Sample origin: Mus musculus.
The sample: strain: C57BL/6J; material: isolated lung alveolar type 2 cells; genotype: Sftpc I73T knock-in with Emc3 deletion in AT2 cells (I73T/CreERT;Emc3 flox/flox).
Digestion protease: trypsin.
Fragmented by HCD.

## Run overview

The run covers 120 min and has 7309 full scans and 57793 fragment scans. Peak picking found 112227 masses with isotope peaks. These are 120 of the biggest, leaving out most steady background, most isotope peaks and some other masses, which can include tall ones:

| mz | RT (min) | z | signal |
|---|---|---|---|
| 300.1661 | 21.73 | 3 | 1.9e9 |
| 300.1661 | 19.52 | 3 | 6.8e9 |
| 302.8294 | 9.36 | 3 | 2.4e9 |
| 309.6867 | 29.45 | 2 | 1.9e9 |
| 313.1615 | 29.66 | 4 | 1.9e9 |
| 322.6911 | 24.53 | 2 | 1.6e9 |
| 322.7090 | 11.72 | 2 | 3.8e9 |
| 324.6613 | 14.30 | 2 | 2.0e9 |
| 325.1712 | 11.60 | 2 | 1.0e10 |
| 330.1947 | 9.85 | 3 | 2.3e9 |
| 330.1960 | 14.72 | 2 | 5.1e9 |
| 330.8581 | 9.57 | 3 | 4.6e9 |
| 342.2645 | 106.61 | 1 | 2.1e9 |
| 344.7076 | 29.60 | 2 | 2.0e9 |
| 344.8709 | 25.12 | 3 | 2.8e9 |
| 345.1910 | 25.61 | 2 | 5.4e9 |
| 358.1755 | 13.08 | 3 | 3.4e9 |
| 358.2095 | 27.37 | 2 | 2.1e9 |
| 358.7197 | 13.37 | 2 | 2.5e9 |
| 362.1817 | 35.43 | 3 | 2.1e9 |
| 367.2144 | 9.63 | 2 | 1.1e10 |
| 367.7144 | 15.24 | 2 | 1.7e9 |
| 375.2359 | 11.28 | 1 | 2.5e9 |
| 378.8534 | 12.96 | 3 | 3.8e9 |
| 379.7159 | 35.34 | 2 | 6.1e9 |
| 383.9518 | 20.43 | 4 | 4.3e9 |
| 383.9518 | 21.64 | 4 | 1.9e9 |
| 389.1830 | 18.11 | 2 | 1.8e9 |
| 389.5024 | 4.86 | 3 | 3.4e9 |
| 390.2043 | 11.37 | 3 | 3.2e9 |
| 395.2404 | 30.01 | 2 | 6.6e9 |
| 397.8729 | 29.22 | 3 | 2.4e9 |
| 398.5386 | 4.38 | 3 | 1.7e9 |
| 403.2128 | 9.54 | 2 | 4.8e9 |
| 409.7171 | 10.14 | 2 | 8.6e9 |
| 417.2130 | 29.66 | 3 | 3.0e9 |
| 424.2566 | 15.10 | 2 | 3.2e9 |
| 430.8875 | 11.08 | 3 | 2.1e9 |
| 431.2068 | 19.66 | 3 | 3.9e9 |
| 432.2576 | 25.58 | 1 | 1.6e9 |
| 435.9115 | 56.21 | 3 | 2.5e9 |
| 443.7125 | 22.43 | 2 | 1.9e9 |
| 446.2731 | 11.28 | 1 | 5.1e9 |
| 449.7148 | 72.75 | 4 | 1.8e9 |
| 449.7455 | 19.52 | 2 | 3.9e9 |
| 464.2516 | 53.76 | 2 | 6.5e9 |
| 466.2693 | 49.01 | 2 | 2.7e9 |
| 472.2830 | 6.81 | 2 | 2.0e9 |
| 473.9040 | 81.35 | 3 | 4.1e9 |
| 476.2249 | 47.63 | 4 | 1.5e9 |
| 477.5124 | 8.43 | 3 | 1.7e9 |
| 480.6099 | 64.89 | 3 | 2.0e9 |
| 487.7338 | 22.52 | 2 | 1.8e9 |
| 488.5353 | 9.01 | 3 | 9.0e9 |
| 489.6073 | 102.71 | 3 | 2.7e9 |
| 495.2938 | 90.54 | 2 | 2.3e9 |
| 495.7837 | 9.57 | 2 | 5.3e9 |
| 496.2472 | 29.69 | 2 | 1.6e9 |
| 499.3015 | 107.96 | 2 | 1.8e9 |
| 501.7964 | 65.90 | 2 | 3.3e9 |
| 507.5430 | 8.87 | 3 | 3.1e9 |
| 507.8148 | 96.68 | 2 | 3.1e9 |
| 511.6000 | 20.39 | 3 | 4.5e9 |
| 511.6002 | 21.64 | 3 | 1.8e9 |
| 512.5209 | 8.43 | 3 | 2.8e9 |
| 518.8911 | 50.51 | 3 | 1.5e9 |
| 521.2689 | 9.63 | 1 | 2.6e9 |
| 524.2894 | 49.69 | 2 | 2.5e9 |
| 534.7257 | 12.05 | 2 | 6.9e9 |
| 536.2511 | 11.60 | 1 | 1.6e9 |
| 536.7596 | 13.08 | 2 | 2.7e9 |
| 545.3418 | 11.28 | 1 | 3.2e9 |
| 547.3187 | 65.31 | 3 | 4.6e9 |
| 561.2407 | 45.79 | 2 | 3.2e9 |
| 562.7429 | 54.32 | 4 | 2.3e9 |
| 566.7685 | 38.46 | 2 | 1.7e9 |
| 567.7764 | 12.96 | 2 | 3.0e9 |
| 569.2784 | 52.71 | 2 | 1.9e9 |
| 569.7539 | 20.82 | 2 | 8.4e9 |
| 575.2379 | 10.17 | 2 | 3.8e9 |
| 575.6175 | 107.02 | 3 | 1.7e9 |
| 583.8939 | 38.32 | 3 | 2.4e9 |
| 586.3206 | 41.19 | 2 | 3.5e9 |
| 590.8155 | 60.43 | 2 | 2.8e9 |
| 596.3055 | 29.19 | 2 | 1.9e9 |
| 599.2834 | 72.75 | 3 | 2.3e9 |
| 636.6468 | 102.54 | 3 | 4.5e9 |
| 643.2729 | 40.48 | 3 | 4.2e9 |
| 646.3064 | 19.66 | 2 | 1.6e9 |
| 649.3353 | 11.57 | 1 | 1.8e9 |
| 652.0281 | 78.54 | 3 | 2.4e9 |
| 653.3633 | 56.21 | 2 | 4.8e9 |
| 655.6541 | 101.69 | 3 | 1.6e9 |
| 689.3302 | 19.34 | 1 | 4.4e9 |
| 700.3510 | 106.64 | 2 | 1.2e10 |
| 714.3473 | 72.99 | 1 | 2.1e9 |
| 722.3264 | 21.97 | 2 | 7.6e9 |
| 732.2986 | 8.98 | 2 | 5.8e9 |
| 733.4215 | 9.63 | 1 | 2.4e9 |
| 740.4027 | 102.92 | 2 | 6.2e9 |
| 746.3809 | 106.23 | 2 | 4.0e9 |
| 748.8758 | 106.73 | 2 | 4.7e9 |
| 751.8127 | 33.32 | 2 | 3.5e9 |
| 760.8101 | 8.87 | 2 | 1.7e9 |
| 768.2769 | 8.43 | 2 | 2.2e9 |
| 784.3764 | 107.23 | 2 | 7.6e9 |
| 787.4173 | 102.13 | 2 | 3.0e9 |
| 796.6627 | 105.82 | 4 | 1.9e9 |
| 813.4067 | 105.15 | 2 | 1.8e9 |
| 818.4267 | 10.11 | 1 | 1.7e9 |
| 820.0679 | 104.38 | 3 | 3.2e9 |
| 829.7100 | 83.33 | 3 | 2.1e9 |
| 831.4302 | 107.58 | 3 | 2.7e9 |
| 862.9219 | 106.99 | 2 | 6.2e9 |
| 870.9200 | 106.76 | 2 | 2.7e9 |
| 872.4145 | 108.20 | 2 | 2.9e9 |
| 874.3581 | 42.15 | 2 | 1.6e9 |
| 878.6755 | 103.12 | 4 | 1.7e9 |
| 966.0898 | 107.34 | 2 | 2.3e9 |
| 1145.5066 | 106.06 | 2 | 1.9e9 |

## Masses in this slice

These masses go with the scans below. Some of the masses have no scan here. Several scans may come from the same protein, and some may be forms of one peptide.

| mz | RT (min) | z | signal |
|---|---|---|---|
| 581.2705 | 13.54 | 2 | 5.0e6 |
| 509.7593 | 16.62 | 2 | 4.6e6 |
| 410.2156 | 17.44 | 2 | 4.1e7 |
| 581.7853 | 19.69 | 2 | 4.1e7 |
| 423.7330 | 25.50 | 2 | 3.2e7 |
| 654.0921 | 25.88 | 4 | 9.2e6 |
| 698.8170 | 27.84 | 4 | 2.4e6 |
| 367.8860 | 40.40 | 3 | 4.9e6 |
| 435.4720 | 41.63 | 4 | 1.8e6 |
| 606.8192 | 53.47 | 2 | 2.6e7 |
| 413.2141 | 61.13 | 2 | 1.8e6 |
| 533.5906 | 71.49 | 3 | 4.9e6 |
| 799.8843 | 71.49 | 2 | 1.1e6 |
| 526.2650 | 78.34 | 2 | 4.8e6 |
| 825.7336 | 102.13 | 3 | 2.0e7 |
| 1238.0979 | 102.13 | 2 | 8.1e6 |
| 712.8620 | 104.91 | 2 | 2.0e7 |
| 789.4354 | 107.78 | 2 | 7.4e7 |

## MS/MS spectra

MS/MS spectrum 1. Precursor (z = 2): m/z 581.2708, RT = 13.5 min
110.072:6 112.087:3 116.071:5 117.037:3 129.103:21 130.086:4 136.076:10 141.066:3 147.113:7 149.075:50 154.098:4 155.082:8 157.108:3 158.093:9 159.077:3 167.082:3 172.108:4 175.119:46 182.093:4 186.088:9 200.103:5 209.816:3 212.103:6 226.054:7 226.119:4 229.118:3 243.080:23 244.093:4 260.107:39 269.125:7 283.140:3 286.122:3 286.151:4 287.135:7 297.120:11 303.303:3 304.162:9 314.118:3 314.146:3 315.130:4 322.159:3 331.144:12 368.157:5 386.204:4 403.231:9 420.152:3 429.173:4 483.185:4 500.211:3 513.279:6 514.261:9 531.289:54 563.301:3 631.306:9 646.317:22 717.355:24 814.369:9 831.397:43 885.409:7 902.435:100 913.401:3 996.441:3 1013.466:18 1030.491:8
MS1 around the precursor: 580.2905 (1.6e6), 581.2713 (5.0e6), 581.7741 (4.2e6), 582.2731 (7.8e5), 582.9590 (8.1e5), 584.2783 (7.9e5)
Peak labels:
  175.119 y1 +R
  304.162 y2 +E
  403.231 y3 +V
  531.289 y4 +Q
  646.317 y5 +D
  717.355 y6 +A
  831.397 y7 +N
  902.435 y8 +A
  1030.491 y9 +Q
  260.107 b2 +MQ
  331.144 b3 +A
  157.108 y1-H2O
  158.093 y1-NH3
  286.151 y2-H2O
  287.135 y2-NH3
  386.204 y3-NH3
  513.279 y4-H2O
  514.261 y4-NH3
  814.369 y7-NH3
  885.409 y8-NH3
  1013.466 y9-NH3
  243.080 b2-NH3
  314.118 b3-NH3
  172.108 internal QA-CO
  186.088 internal AN
  200.103 internal QA
  229.118 internal VE
  244.093 internal DQ
  314.146 internal QAN
  315.130 internal ADQ
  429.173 internal NADQ
  112.087 imm(R-NH3)
Sequences that fit: {"MQANADQVER": "99%"}

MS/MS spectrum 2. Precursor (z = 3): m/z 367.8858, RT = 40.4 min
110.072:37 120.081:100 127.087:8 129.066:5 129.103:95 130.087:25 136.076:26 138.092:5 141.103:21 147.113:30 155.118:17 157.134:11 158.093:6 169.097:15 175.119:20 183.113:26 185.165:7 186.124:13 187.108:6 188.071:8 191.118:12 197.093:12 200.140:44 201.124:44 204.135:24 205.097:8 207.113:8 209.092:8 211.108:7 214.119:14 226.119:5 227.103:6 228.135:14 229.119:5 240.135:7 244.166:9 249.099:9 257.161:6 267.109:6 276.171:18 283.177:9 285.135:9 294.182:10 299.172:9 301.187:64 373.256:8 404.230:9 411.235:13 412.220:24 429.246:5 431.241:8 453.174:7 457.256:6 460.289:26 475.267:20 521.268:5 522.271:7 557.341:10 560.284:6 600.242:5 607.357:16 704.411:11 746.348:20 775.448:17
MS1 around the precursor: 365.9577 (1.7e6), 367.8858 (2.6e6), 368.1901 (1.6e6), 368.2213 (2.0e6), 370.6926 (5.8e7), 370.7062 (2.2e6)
Peak labels:
  147.113 y1 +K
  204.135 y2 +G
  301.187 y3 +P
  429.246 y4 +Q
  557.341 y5 +K
  704.411 y6 +F
  775.448 y7 +A
  214.119 b2 +VN
  129.103 y1-H2O
  130.087 y1-NH3
  187.108 y2-NH3
  283.177 y3-H2O
  411.235 y4-H2O
  412.220 y4-NH3
  197.093 b2-NH3
  186.124 a2
  299.172 internal NLA
  404.230 internal FKQ
  460.289 internal LAFK
  475.267 internal AFKQ
  120.081 imm(F)
Sequences that fit: {"VNLAFKQPGK": "99%"}

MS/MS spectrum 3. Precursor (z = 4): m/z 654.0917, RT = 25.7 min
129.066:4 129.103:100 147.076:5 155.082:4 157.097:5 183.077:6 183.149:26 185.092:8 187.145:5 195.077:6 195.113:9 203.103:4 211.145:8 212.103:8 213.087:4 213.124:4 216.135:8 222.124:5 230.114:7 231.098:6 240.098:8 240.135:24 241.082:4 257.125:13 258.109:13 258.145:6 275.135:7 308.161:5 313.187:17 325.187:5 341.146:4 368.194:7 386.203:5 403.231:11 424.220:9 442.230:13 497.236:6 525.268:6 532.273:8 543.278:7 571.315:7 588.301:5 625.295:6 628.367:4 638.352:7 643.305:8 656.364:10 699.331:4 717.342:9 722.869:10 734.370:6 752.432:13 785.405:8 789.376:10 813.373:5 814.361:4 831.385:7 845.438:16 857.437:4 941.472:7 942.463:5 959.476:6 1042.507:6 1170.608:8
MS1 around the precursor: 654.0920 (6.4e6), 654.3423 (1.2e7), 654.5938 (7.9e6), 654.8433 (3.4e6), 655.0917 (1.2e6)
Peak labels:
  403.231 y3 +LDR
  532.273 y4 +E
  722.869 y12^2
  571.315 b5
  386.203 y3-NH3
  643.305 y5-NH3
Sequences that fit: {"VELQTRADGAQC(cam)ADLVLLQELDR": "60%"}

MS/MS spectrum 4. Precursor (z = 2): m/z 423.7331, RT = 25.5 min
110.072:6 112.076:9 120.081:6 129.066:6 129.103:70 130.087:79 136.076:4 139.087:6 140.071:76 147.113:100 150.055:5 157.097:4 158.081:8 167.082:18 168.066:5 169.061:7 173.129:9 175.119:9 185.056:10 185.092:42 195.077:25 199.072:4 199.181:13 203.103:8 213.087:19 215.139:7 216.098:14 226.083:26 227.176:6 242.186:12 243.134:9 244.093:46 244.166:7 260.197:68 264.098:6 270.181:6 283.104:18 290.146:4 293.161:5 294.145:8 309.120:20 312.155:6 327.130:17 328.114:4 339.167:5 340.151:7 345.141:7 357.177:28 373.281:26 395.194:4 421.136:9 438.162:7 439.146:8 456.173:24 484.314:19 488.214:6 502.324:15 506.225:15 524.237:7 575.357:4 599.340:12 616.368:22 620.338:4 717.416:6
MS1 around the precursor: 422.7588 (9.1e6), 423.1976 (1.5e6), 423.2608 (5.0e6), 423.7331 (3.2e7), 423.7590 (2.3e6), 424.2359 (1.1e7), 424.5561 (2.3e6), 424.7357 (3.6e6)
Peak labels:
  147.113 y1 +K
  260.197 y2 +L
  373.281 y3 +L
  502.324 y4 +E
  616.368 y5 +N
  717.416 y6 +T
  345.141 b3 +ETN
  129.103 y1-H2O
  130.087 y1-NH3
  242.186 y2-H2O
  484.314 y4-H2O
  599.340 y5-NH3
  213.087 b2-H2O
  327.130 b3-H2O
  328.114 b3-NH3
  456.173 b4-H2O
  203.103 a2
  339.167 internal NEL-H2O
  357.177 internal NEL
Sequences that fit: {"ETNELLK": "99%"}

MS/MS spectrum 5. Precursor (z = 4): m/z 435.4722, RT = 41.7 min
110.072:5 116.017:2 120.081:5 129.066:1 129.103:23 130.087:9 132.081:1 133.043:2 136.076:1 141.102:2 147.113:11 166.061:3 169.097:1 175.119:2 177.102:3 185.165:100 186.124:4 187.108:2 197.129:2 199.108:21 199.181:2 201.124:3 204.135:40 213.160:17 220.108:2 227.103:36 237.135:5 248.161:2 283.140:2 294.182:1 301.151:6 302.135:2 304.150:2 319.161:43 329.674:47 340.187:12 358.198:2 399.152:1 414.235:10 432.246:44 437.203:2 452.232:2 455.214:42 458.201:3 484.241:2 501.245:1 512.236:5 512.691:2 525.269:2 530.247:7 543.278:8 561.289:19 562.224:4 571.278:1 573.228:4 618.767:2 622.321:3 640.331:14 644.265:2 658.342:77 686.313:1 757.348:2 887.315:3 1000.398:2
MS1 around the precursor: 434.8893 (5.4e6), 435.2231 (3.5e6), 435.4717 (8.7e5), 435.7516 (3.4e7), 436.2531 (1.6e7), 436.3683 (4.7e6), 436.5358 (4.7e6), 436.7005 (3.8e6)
Peak labels:
  204.135 y1 +K(cam)
  319.161 y2 +D
  530.247 y4 +PN
  658.342 y5 +K
  329.674 y5^2
  227.103 b2 +EP
  186.124 y1-H2O
  187.108 y1-NH3
  301.151 y2-H2O
  302.135 y2-NH3
  512.236 y4-H2O
  640.331 y5-H2O
  199.108 a2
  133.043 imm(C(cam))
  136.076 imm(Y)
Sequences that fit: {"EPYYVRC(cam)IKPNDK(cam)": "30%", "EPYYVRC(cam)IKPND(cam)K": "10%"}
Positional isomers that this scan does not fully resolve.

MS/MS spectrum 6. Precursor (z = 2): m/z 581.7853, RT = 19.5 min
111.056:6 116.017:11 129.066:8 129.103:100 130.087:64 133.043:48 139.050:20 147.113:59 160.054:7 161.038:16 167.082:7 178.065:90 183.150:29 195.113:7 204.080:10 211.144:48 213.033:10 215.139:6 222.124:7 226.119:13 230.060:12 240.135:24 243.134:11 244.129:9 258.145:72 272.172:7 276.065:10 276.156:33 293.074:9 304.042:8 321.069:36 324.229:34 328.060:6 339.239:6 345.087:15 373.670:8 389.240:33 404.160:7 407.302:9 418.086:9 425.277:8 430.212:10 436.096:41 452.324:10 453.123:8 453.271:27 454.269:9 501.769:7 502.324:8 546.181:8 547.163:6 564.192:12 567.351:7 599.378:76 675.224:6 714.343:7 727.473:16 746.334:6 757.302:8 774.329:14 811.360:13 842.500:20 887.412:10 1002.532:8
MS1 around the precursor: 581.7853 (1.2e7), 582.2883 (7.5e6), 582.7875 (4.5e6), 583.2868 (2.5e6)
Peak labels:
  147.113 y1 +K
  276.156 y2 +E
  389.240 y3 +L
  502.324 y4 +L
  599.378 y5 +P
  774.329 b7
  887.412 b8 +L
  129.103 y1-H2O
  130.087 y1-NH3
  258.145 y2-H2O
  324.229 internal PLL
  453.271 internal PLLE
Sequences that fit: {"(ac)-MSSESPLLEK": "90%"}

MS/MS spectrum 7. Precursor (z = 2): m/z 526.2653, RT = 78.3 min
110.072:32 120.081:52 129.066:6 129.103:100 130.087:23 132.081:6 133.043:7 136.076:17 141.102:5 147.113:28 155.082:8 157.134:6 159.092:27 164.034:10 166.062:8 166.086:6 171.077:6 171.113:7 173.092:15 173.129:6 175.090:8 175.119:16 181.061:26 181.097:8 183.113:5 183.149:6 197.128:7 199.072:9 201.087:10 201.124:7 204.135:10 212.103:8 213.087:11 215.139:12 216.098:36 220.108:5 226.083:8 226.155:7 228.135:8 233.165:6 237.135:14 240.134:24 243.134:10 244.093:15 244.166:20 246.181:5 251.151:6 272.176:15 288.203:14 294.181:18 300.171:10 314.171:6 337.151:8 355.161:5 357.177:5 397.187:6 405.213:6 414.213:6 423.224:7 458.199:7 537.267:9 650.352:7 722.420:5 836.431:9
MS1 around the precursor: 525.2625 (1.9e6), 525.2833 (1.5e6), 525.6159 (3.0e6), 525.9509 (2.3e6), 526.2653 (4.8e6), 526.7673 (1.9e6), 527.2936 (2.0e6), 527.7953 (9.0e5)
Peak labels:
  166.086 y1 +F
  294.181 y2 +K
  423.224 y3 +E
  537.267 y4 +N
  650.352 y5 +L
  836.431 y6 +W
  216.098 b2 +SQ
  405.213 y3-H2O
  199.072 b2-NH3
  357.177 internal LNE
  414.213 internal WLN
  120.081 imm(F)
  159.092 imm(W)
Sequences that fit: {"SQWLNEKF": "99%"}

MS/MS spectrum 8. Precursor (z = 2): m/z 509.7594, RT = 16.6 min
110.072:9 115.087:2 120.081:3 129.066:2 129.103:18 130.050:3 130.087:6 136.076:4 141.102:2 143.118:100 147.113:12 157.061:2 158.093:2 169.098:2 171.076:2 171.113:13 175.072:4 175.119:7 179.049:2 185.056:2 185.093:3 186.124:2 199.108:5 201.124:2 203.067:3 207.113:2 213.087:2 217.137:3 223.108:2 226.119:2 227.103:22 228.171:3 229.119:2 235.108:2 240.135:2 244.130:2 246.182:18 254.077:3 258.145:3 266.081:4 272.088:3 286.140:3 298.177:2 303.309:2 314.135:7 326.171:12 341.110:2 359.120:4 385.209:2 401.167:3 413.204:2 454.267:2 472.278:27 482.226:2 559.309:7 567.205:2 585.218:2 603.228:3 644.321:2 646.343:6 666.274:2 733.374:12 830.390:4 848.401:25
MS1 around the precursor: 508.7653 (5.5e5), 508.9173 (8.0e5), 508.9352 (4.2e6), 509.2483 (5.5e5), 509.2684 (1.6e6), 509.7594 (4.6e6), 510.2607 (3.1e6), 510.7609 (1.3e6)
Peak labels:
  147.113 y1 +K
  246.182 y2 +V
  472.278 y4 +PE
  559.309 y5 +S
  646.343 y6 +S
  733.374 y7 +S
  848.401 y8 +D
  171.113 b2 +GI
  286.140 b3 +D
  129.103 y1-H2O
  130.087 y1-NH3
  228.171 y2-H2O
  454.267 y4-H2O
  830.390 y8-H2O
  143.118 a2
  258.145 a3
  157.061 internal SS-H2O
  175.072 internal SS
  185.056 internal DS-H2O
  185.093 internal SP
  199.108 internal PE-CO
  201.124 internal ID-CO
  203.067 internal DS
  227.103 internal PE
  229.119 internal ID
  314.135 internal SPE
  326.171 internal PEV
  401.167 internal SSPE
  413.204 internal SPEV
Sequences that fit: {"GIDSSSPEVK": "99%"}

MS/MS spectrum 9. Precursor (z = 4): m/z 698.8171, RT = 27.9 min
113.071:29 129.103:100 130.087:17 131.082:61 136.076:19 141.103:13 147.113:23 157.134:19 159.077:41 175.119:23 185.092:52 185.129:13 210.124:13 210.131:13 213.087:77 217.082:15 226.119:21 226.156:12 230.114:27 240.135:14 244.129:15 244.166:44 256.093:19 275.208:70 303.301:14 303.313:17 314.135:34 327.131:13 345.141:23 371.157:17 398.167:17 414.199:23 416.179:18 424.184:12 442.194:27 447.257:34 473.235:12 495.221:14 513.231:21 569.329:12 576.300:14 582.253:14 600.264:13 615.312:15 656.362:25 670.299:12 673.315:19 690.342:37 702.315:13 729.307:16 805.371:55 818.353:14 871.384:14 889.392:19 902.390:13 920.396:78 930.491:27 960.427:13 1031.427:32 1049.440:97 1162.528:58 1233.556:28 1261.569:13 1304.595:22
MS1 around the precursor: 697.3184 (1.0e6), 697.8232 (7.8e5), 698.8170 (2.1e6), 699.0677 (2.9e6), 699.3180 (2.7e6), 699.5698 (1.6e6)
Peak labels:
  147.113 y1 +K
  275.208 y2 +K
  447.257 y4 +GD
  576.300 y5 +E
  690.342 y6 +N
  805.371 y7 +D
  920.396 y8 +D
  1049.440 y9 +E
  1162.528 y10 +L
  1233.556 y11 +A
  1304.595 y12 +A
  159.077 b2 +GT
  371.157 b4 +PD
  600.264 b7 +TGA
  129.103 y1-H2O
  130.087 y1-NH3
  673.315 y6-NH3
  902.390 y8-H2O
  1031.427 y9-H2O
  582.253 b7-H2O
  131.082 a2
  157.134 internal AL-CO
  185.092 internal PD-CO
  185.129 internal AL
  213.087 internal PD
  217.082 internal DT
  230.114 internal TGA
  244.129 internal DK
  314.135 internal TPD
  345.141 internal DTGA
  442.194 internal PDTGA
  513.231 internal PDTGAA
Sequences that fit: {"GTPDTGAASEEKGDTAAALEDDNEGDKK": "99%"}

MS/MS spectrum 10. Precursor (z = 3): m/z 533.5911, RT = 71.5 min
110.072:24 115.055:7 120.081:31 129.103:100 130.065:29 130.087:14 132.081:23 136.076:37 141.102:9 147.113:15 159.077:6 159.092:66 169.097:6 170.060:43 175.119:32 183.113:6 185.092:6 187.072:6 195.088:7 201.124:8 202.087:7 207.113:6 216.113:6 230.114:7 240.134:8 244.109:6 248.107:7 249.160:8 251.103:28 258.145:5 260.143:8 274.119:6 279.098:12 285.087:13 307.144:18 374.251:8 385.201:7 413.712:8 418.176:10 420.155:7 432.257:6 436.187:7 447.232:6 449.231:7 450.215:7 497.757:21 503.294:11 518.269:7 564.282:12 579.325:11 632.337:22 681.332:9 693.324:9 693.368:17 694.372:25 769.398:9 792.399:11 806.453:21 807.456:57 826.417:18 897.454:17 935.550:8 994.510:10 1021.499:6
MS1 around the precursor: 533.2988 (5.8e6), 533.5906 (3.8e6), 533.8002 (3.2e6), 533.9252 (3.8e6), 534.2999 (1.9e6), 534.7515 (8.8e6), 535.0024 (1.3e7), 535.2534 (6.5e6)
Peak labels:
  147.113 y1 +K
  307.144 y2 +C(cam)
  436.187 y3 +E
  564.282 y4 +K
  693.324 y5 +E
  792.399 y6 +V
  1021.499 y8 +TQ
  129.103 y1-H2O
  130.087 y1-NH3
  418.176 y3-H2O
  274.119 a2
  136.076 imm(Y)
  159.092 imm(W)
Sequences that fit: {"WDYLTQVEKEC(cam)K": "99%"}

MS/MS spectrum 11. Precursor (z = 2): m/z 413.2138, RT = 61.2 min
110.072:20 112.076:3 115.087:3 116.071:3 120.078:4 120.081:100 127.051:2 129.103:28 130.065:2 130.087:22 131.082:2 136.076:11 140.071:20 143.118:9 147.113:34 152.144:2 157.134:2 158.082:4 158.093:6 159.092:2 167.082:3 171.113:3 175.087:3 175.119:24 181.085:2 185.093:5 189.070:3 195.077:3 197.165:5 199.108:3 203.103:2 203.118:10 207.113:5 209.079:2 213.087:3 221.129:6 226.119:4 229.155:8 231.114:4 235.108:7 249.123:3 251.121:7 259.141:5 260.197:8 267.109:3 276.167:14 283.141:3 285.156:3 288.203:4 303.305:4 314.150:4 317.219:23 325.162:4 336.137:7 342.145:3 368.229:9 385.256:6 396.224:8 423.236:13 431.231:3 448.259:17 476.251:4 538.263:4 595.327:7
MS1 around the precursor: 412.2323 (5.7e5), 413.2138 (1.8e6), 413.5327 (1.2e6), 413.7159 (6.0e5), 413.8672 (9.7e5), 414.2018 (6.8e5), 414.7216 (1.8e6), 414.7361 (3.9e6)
Peak labels:
  147.113 y1 +K
  260.197 y2 +L
  317.219 y3 +G
  448.259 y4 +M
  595.327 y5 +F
  129.103 y1-H2O
  130.087 y1-NH3
  431.231 y4-NH3
  213.087 b2-H2O
  203.103 a2
  336.137 internal FMG
  120.081 imm(F)
Sequences that fit: {"ETFMGLK": "90%"}

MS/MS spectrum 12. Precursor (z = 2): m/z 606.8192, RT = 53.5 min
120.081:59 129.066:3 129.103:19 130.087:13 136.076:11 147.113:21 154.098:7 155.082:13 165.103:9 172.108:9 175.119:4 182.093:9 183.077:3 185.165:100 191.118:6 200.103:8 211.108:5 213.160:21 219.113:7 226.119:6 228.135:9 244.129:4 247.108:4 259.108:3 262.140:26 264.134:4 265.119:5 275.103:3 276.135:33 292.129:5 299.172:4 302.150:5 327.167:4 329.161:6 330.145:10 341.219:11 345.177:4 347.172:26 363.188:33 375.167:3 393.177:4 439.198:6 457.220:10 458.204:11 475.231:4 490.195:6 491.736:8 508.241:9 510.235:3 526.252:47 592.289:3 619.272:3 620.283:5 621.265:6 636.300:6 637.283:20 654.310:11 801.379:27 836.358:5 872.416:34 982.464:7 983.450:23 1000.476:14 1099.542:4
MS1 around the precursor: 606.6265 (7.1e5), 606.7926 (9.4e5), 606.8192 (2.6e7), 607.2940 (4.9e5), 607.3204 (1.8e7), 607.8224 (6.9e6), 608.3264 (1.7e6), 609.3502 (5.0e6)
Peak labels:
  147.113 y1 +K
  262.140 y2 +D
  363.188 y3 +T
  526.252 y4 +Y
  654.310 y5 +Q
  801.379 y6 +F
  872.416 y7 +A
  1000.476 y8 +Q
  1099.542 y9 +V
  213.160 b2 +LV
  341.219 b3 +Q
  129.103 y1-H2O
  130.087 y1-NH3
  244.129 y2-H2O
  345.177 y3-H2O
  508.241 y4-H2O
  636.300 y5-H2O
  637.283 y5-NH3
  982.464 y8-H2O
  983.450 y8-NH3
  491.736 y8-H2O^2
  185.165 a2
  172.108 internal QA-CO
  191.118 internal AF-CO
  200.103 internal QA
  219.113 internal AF
  228.135 internal VQ
  247.108 internal YT-H2O
  264.134 internal QY-CO
  265.119 internal YT
  276.135 internal FQ
  292.129 internal QY
  299.172 internal VQA
  347.172 internal QAF
  375.167 internal QYT-H2O
  393.177 internal QYT
  439.198 internal FQY
  475.231 internal QAFQ
  510.235 internal AFQY
  120.081 imm(F)
  136.076 imm(Y)
Sequences that fit: {"LVQAFQYTDK": "99%"}

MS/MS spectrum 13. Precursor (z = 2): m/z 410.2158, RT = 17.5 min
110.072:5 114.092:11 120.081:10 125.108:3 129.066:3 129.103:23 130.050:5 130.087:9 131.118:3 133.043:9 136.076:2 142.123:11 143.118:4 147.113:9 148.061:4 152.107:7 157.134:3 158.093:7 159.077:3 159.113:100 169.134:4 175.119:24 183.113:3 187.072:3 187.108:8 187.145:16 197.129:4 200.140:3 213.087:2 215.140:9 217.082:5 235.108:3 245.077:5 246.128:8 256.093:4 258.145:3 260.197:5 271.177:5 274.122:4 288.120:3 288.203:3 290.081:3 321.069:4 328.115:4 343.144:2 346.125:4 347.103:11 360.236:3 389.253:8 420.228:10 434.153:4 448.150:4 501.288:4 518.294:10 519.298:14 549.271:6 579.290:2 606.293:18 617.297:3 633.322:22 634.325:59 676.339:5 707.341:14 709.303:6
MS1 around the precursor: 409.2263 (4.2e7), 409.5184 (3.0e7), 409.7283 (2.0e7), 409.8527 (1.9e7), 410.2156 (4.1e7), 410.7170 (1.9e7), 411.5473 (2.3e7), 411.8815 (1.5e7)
Peak labels:
  175.119 y1 +R
  288.203 y2 +L
  389.253 y3 +T
  518.294 y4 +E
  633.322 y5 +D
  187.108 b2 +SV
  158.093 y1-NH3
  271.177 y2-NH3
  159.113 a2
  328.115 internal DET-H2O
  346.125 internal DET
Sequences that fit: {"SVDETLR": "80%"}

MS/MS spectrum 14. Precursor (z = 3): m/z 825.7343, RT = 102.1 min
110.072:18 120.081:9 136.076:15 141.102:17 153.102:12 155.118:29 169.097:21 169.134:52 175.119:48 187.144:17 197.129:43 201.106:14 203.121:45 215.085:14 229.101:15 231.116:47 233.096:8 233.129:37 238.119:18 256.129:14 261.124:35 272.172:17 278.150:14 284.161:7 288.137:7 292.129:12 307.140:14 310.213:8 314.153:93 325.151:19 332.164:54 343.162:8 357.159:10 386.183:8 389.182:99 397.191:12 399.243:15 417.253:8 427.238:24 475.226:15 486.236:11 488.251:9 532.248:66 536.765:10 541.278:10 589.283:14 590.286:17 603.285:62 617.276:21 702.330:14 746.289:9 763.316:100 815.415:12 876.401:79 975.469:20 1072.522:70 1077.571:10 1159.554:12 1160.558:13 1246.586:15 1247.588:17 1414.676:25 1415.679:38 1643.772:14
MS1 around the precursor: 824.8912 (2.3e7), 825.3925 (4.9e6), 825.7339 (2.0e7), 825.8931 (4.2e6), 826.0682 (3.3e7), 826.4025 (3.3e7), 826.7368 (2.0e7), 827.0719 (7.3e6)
Peak labels:
  175.119 y1 +R
  475.226 y4 +GQD
  238.119 y4^2
  532.248 y5 +G
  603.285 y6 +A
  763.316 y7 +C(cam)
  876.401 y8 +I
  975.469 y9 +V
  1072.522 y10 +P
  536.765 y10^2
  1159.554 y11 +S
  1246.586 y12 +S
  1414.676 y14 +PA
  231.116 b2 +VM
  332.164 b3 +T
  746.289 y7-NH3
  314.153 b3-H2O
  427.238 b4-H2O
  815.415 b7-H2O
  203.121 a2
  141.102 internal PA-CO
  169.097 internal PA
  169.134 internal PV-CO
  197.129 internal PV
  201.106 internal PM-CO
  215.085 internal MT-H2O
  229.101 internal PM
  233.096 internal MT
  233.129 internal PY-CO
  256.129 internal PAS
  261.124 internal PY
  284.161 internal SPV
  292.129 internal YQ
  310.213 internal PVI
  343.162 internal PASS
  357.159 internal QPM
  389.182 internal PYQ
  397.191 internal PMPA
  486.236 internal PYQP
  541.278 internal PVIC(cam)A
  617.276 internal PYQPM
  136.076 imm(Y)
  1160.558 y11 isotope
  1247.588 y12 isotope
  1415.679 y14 isotope
Sequences that fit: {"VMTIPYQPMPASSPVIC(cam)AGGQDR": "99%"}

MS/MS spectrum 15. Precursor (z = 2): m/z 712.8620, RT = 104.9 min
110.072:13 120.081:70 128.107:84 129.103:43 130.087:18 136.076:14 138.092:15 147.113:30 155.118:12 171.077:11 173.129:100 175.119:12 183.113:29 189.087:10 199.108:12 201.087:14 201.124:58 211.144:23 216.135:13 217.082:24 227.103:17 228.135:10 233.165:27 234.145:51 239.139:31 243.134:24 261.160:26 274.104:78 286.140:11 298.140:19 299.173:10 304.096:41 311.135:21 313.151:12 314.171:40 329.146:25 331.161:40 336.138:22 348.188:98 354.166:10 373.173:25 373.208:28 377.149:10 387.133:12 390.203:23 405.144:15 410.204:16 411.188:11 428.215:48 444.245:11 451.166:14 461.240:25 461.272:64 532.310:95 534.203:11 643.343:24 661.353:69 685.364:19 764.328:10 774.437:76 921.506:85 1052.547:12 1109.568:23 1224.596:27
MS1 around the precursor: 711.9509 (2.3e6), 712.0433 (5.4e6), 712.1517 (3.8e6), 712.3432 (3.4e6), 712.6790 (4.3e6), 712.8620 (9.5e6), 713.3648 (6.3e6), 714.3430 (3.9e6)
Peak labels:
  147.113 y1 +K
  234.145 y2 +S
  348.188 y3 +N
  461.272 y4 +L
  532.310 y5 +A
  661.353 y6 +E
  774.437 y7 +L
  921.506 y8 +F
  1052.547 y9 +M
  1109.568 y10 +G
  1224.596 y11 +D
  201.124 b2 +VT
  373.173 b4 +DG
  129.103 y1-H2O
  130.087 y1-NH3
  216.135 y2-H2O
  331.161 y3-NH3
  444.245 y4-NH3
  643.343 y6-H2O
  183.113 b2-H2O
  298.140 b3-H2O
  173.129 a2
  189.087 internal TD-CO
  201.087 internal EA
  217.082 internal TD
  228.135 internal LN
  233.165 internal FL-CO
  243.134 internal LE
  261.160 internal FL
  274.104 internal TDG
  299.173 internal ALN
  304.096 internal DGM
  314.171 internal LEA
  336.138 internal GMF
  390.203 internal FLE
  405.144 internal TDGM
  428.215 internal EALN
  451.166 internal DGMF
  461.240 internal FLEA
  120.081 imm(F)
Sequences that fit: {"VTDGMFLEALNSK": "99%"}

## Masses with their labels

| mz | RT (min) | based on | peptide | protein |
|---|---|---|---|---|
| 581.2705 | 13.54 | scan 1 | MQANADQVER | Evpl |
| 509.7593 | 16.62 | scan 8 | GIDSSSPEVK | Pcbp1 |
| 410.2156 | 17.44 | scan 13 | SVDETLR (uncertain) | Prdx4, if the peptide is right |
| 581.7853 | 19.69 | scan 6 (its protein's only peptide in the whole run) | (ac)-MSSESPLLEK | Mis18a (rests on one peptide) |
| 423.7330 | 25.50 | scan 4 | ETNELLK | Stx12 |
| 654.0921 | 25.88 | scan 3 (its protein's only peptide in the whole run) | VELQTRADGAQC(cam)ADLVLLQELDR (uncertain) | Pcdh8, if the peptide is right (rests on one peptide) |
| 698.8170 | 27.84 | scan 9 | GTPDTGAASEEKGDTAAALEDDNEGDKK | Eif5b |
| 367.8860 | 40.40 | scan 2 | VNLAFKQPGK | Vps26a |
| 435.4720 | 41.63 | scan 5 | EPYYVRC(cam)IKPNDK(cam) (only a guess) | Myo1d, if the peptide is right |
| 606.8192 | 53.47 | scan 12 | LVQAFQYTDK | Prdx4 |
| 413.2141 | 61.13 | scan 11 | ETFMGLK | Casp3 |
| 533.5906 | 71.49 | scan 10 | WDYLTQVEKEC(cam)K | Cacybp |
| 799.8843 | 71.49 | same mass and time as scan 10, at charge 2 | WDYLTQVEKEC(cam)K | Cacybp |
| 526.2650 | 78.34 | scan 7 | SQWLNEKF | Gstm1 (or a close relative) |
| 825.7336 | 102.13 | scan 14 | VMTIPYQPMPASSPVIC(cam)AGGQDR | Pcbp1 |
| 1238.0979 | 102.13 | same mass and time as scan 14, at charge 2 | VMTIPYQPMPASSPVIC(cam)AGGQDR | Pcbp1 |
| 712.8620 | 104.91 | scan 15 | VTDGMFLEALNSK | Myo1d |
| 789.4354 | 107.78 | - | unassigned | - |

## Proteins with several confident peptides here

- Scans 8 and 14: 2 peptides of Poly(rC)-binding protein 1 (Pcbp1, P60335). These scans cover residues 178-200 and 259-268 of its 356 residues.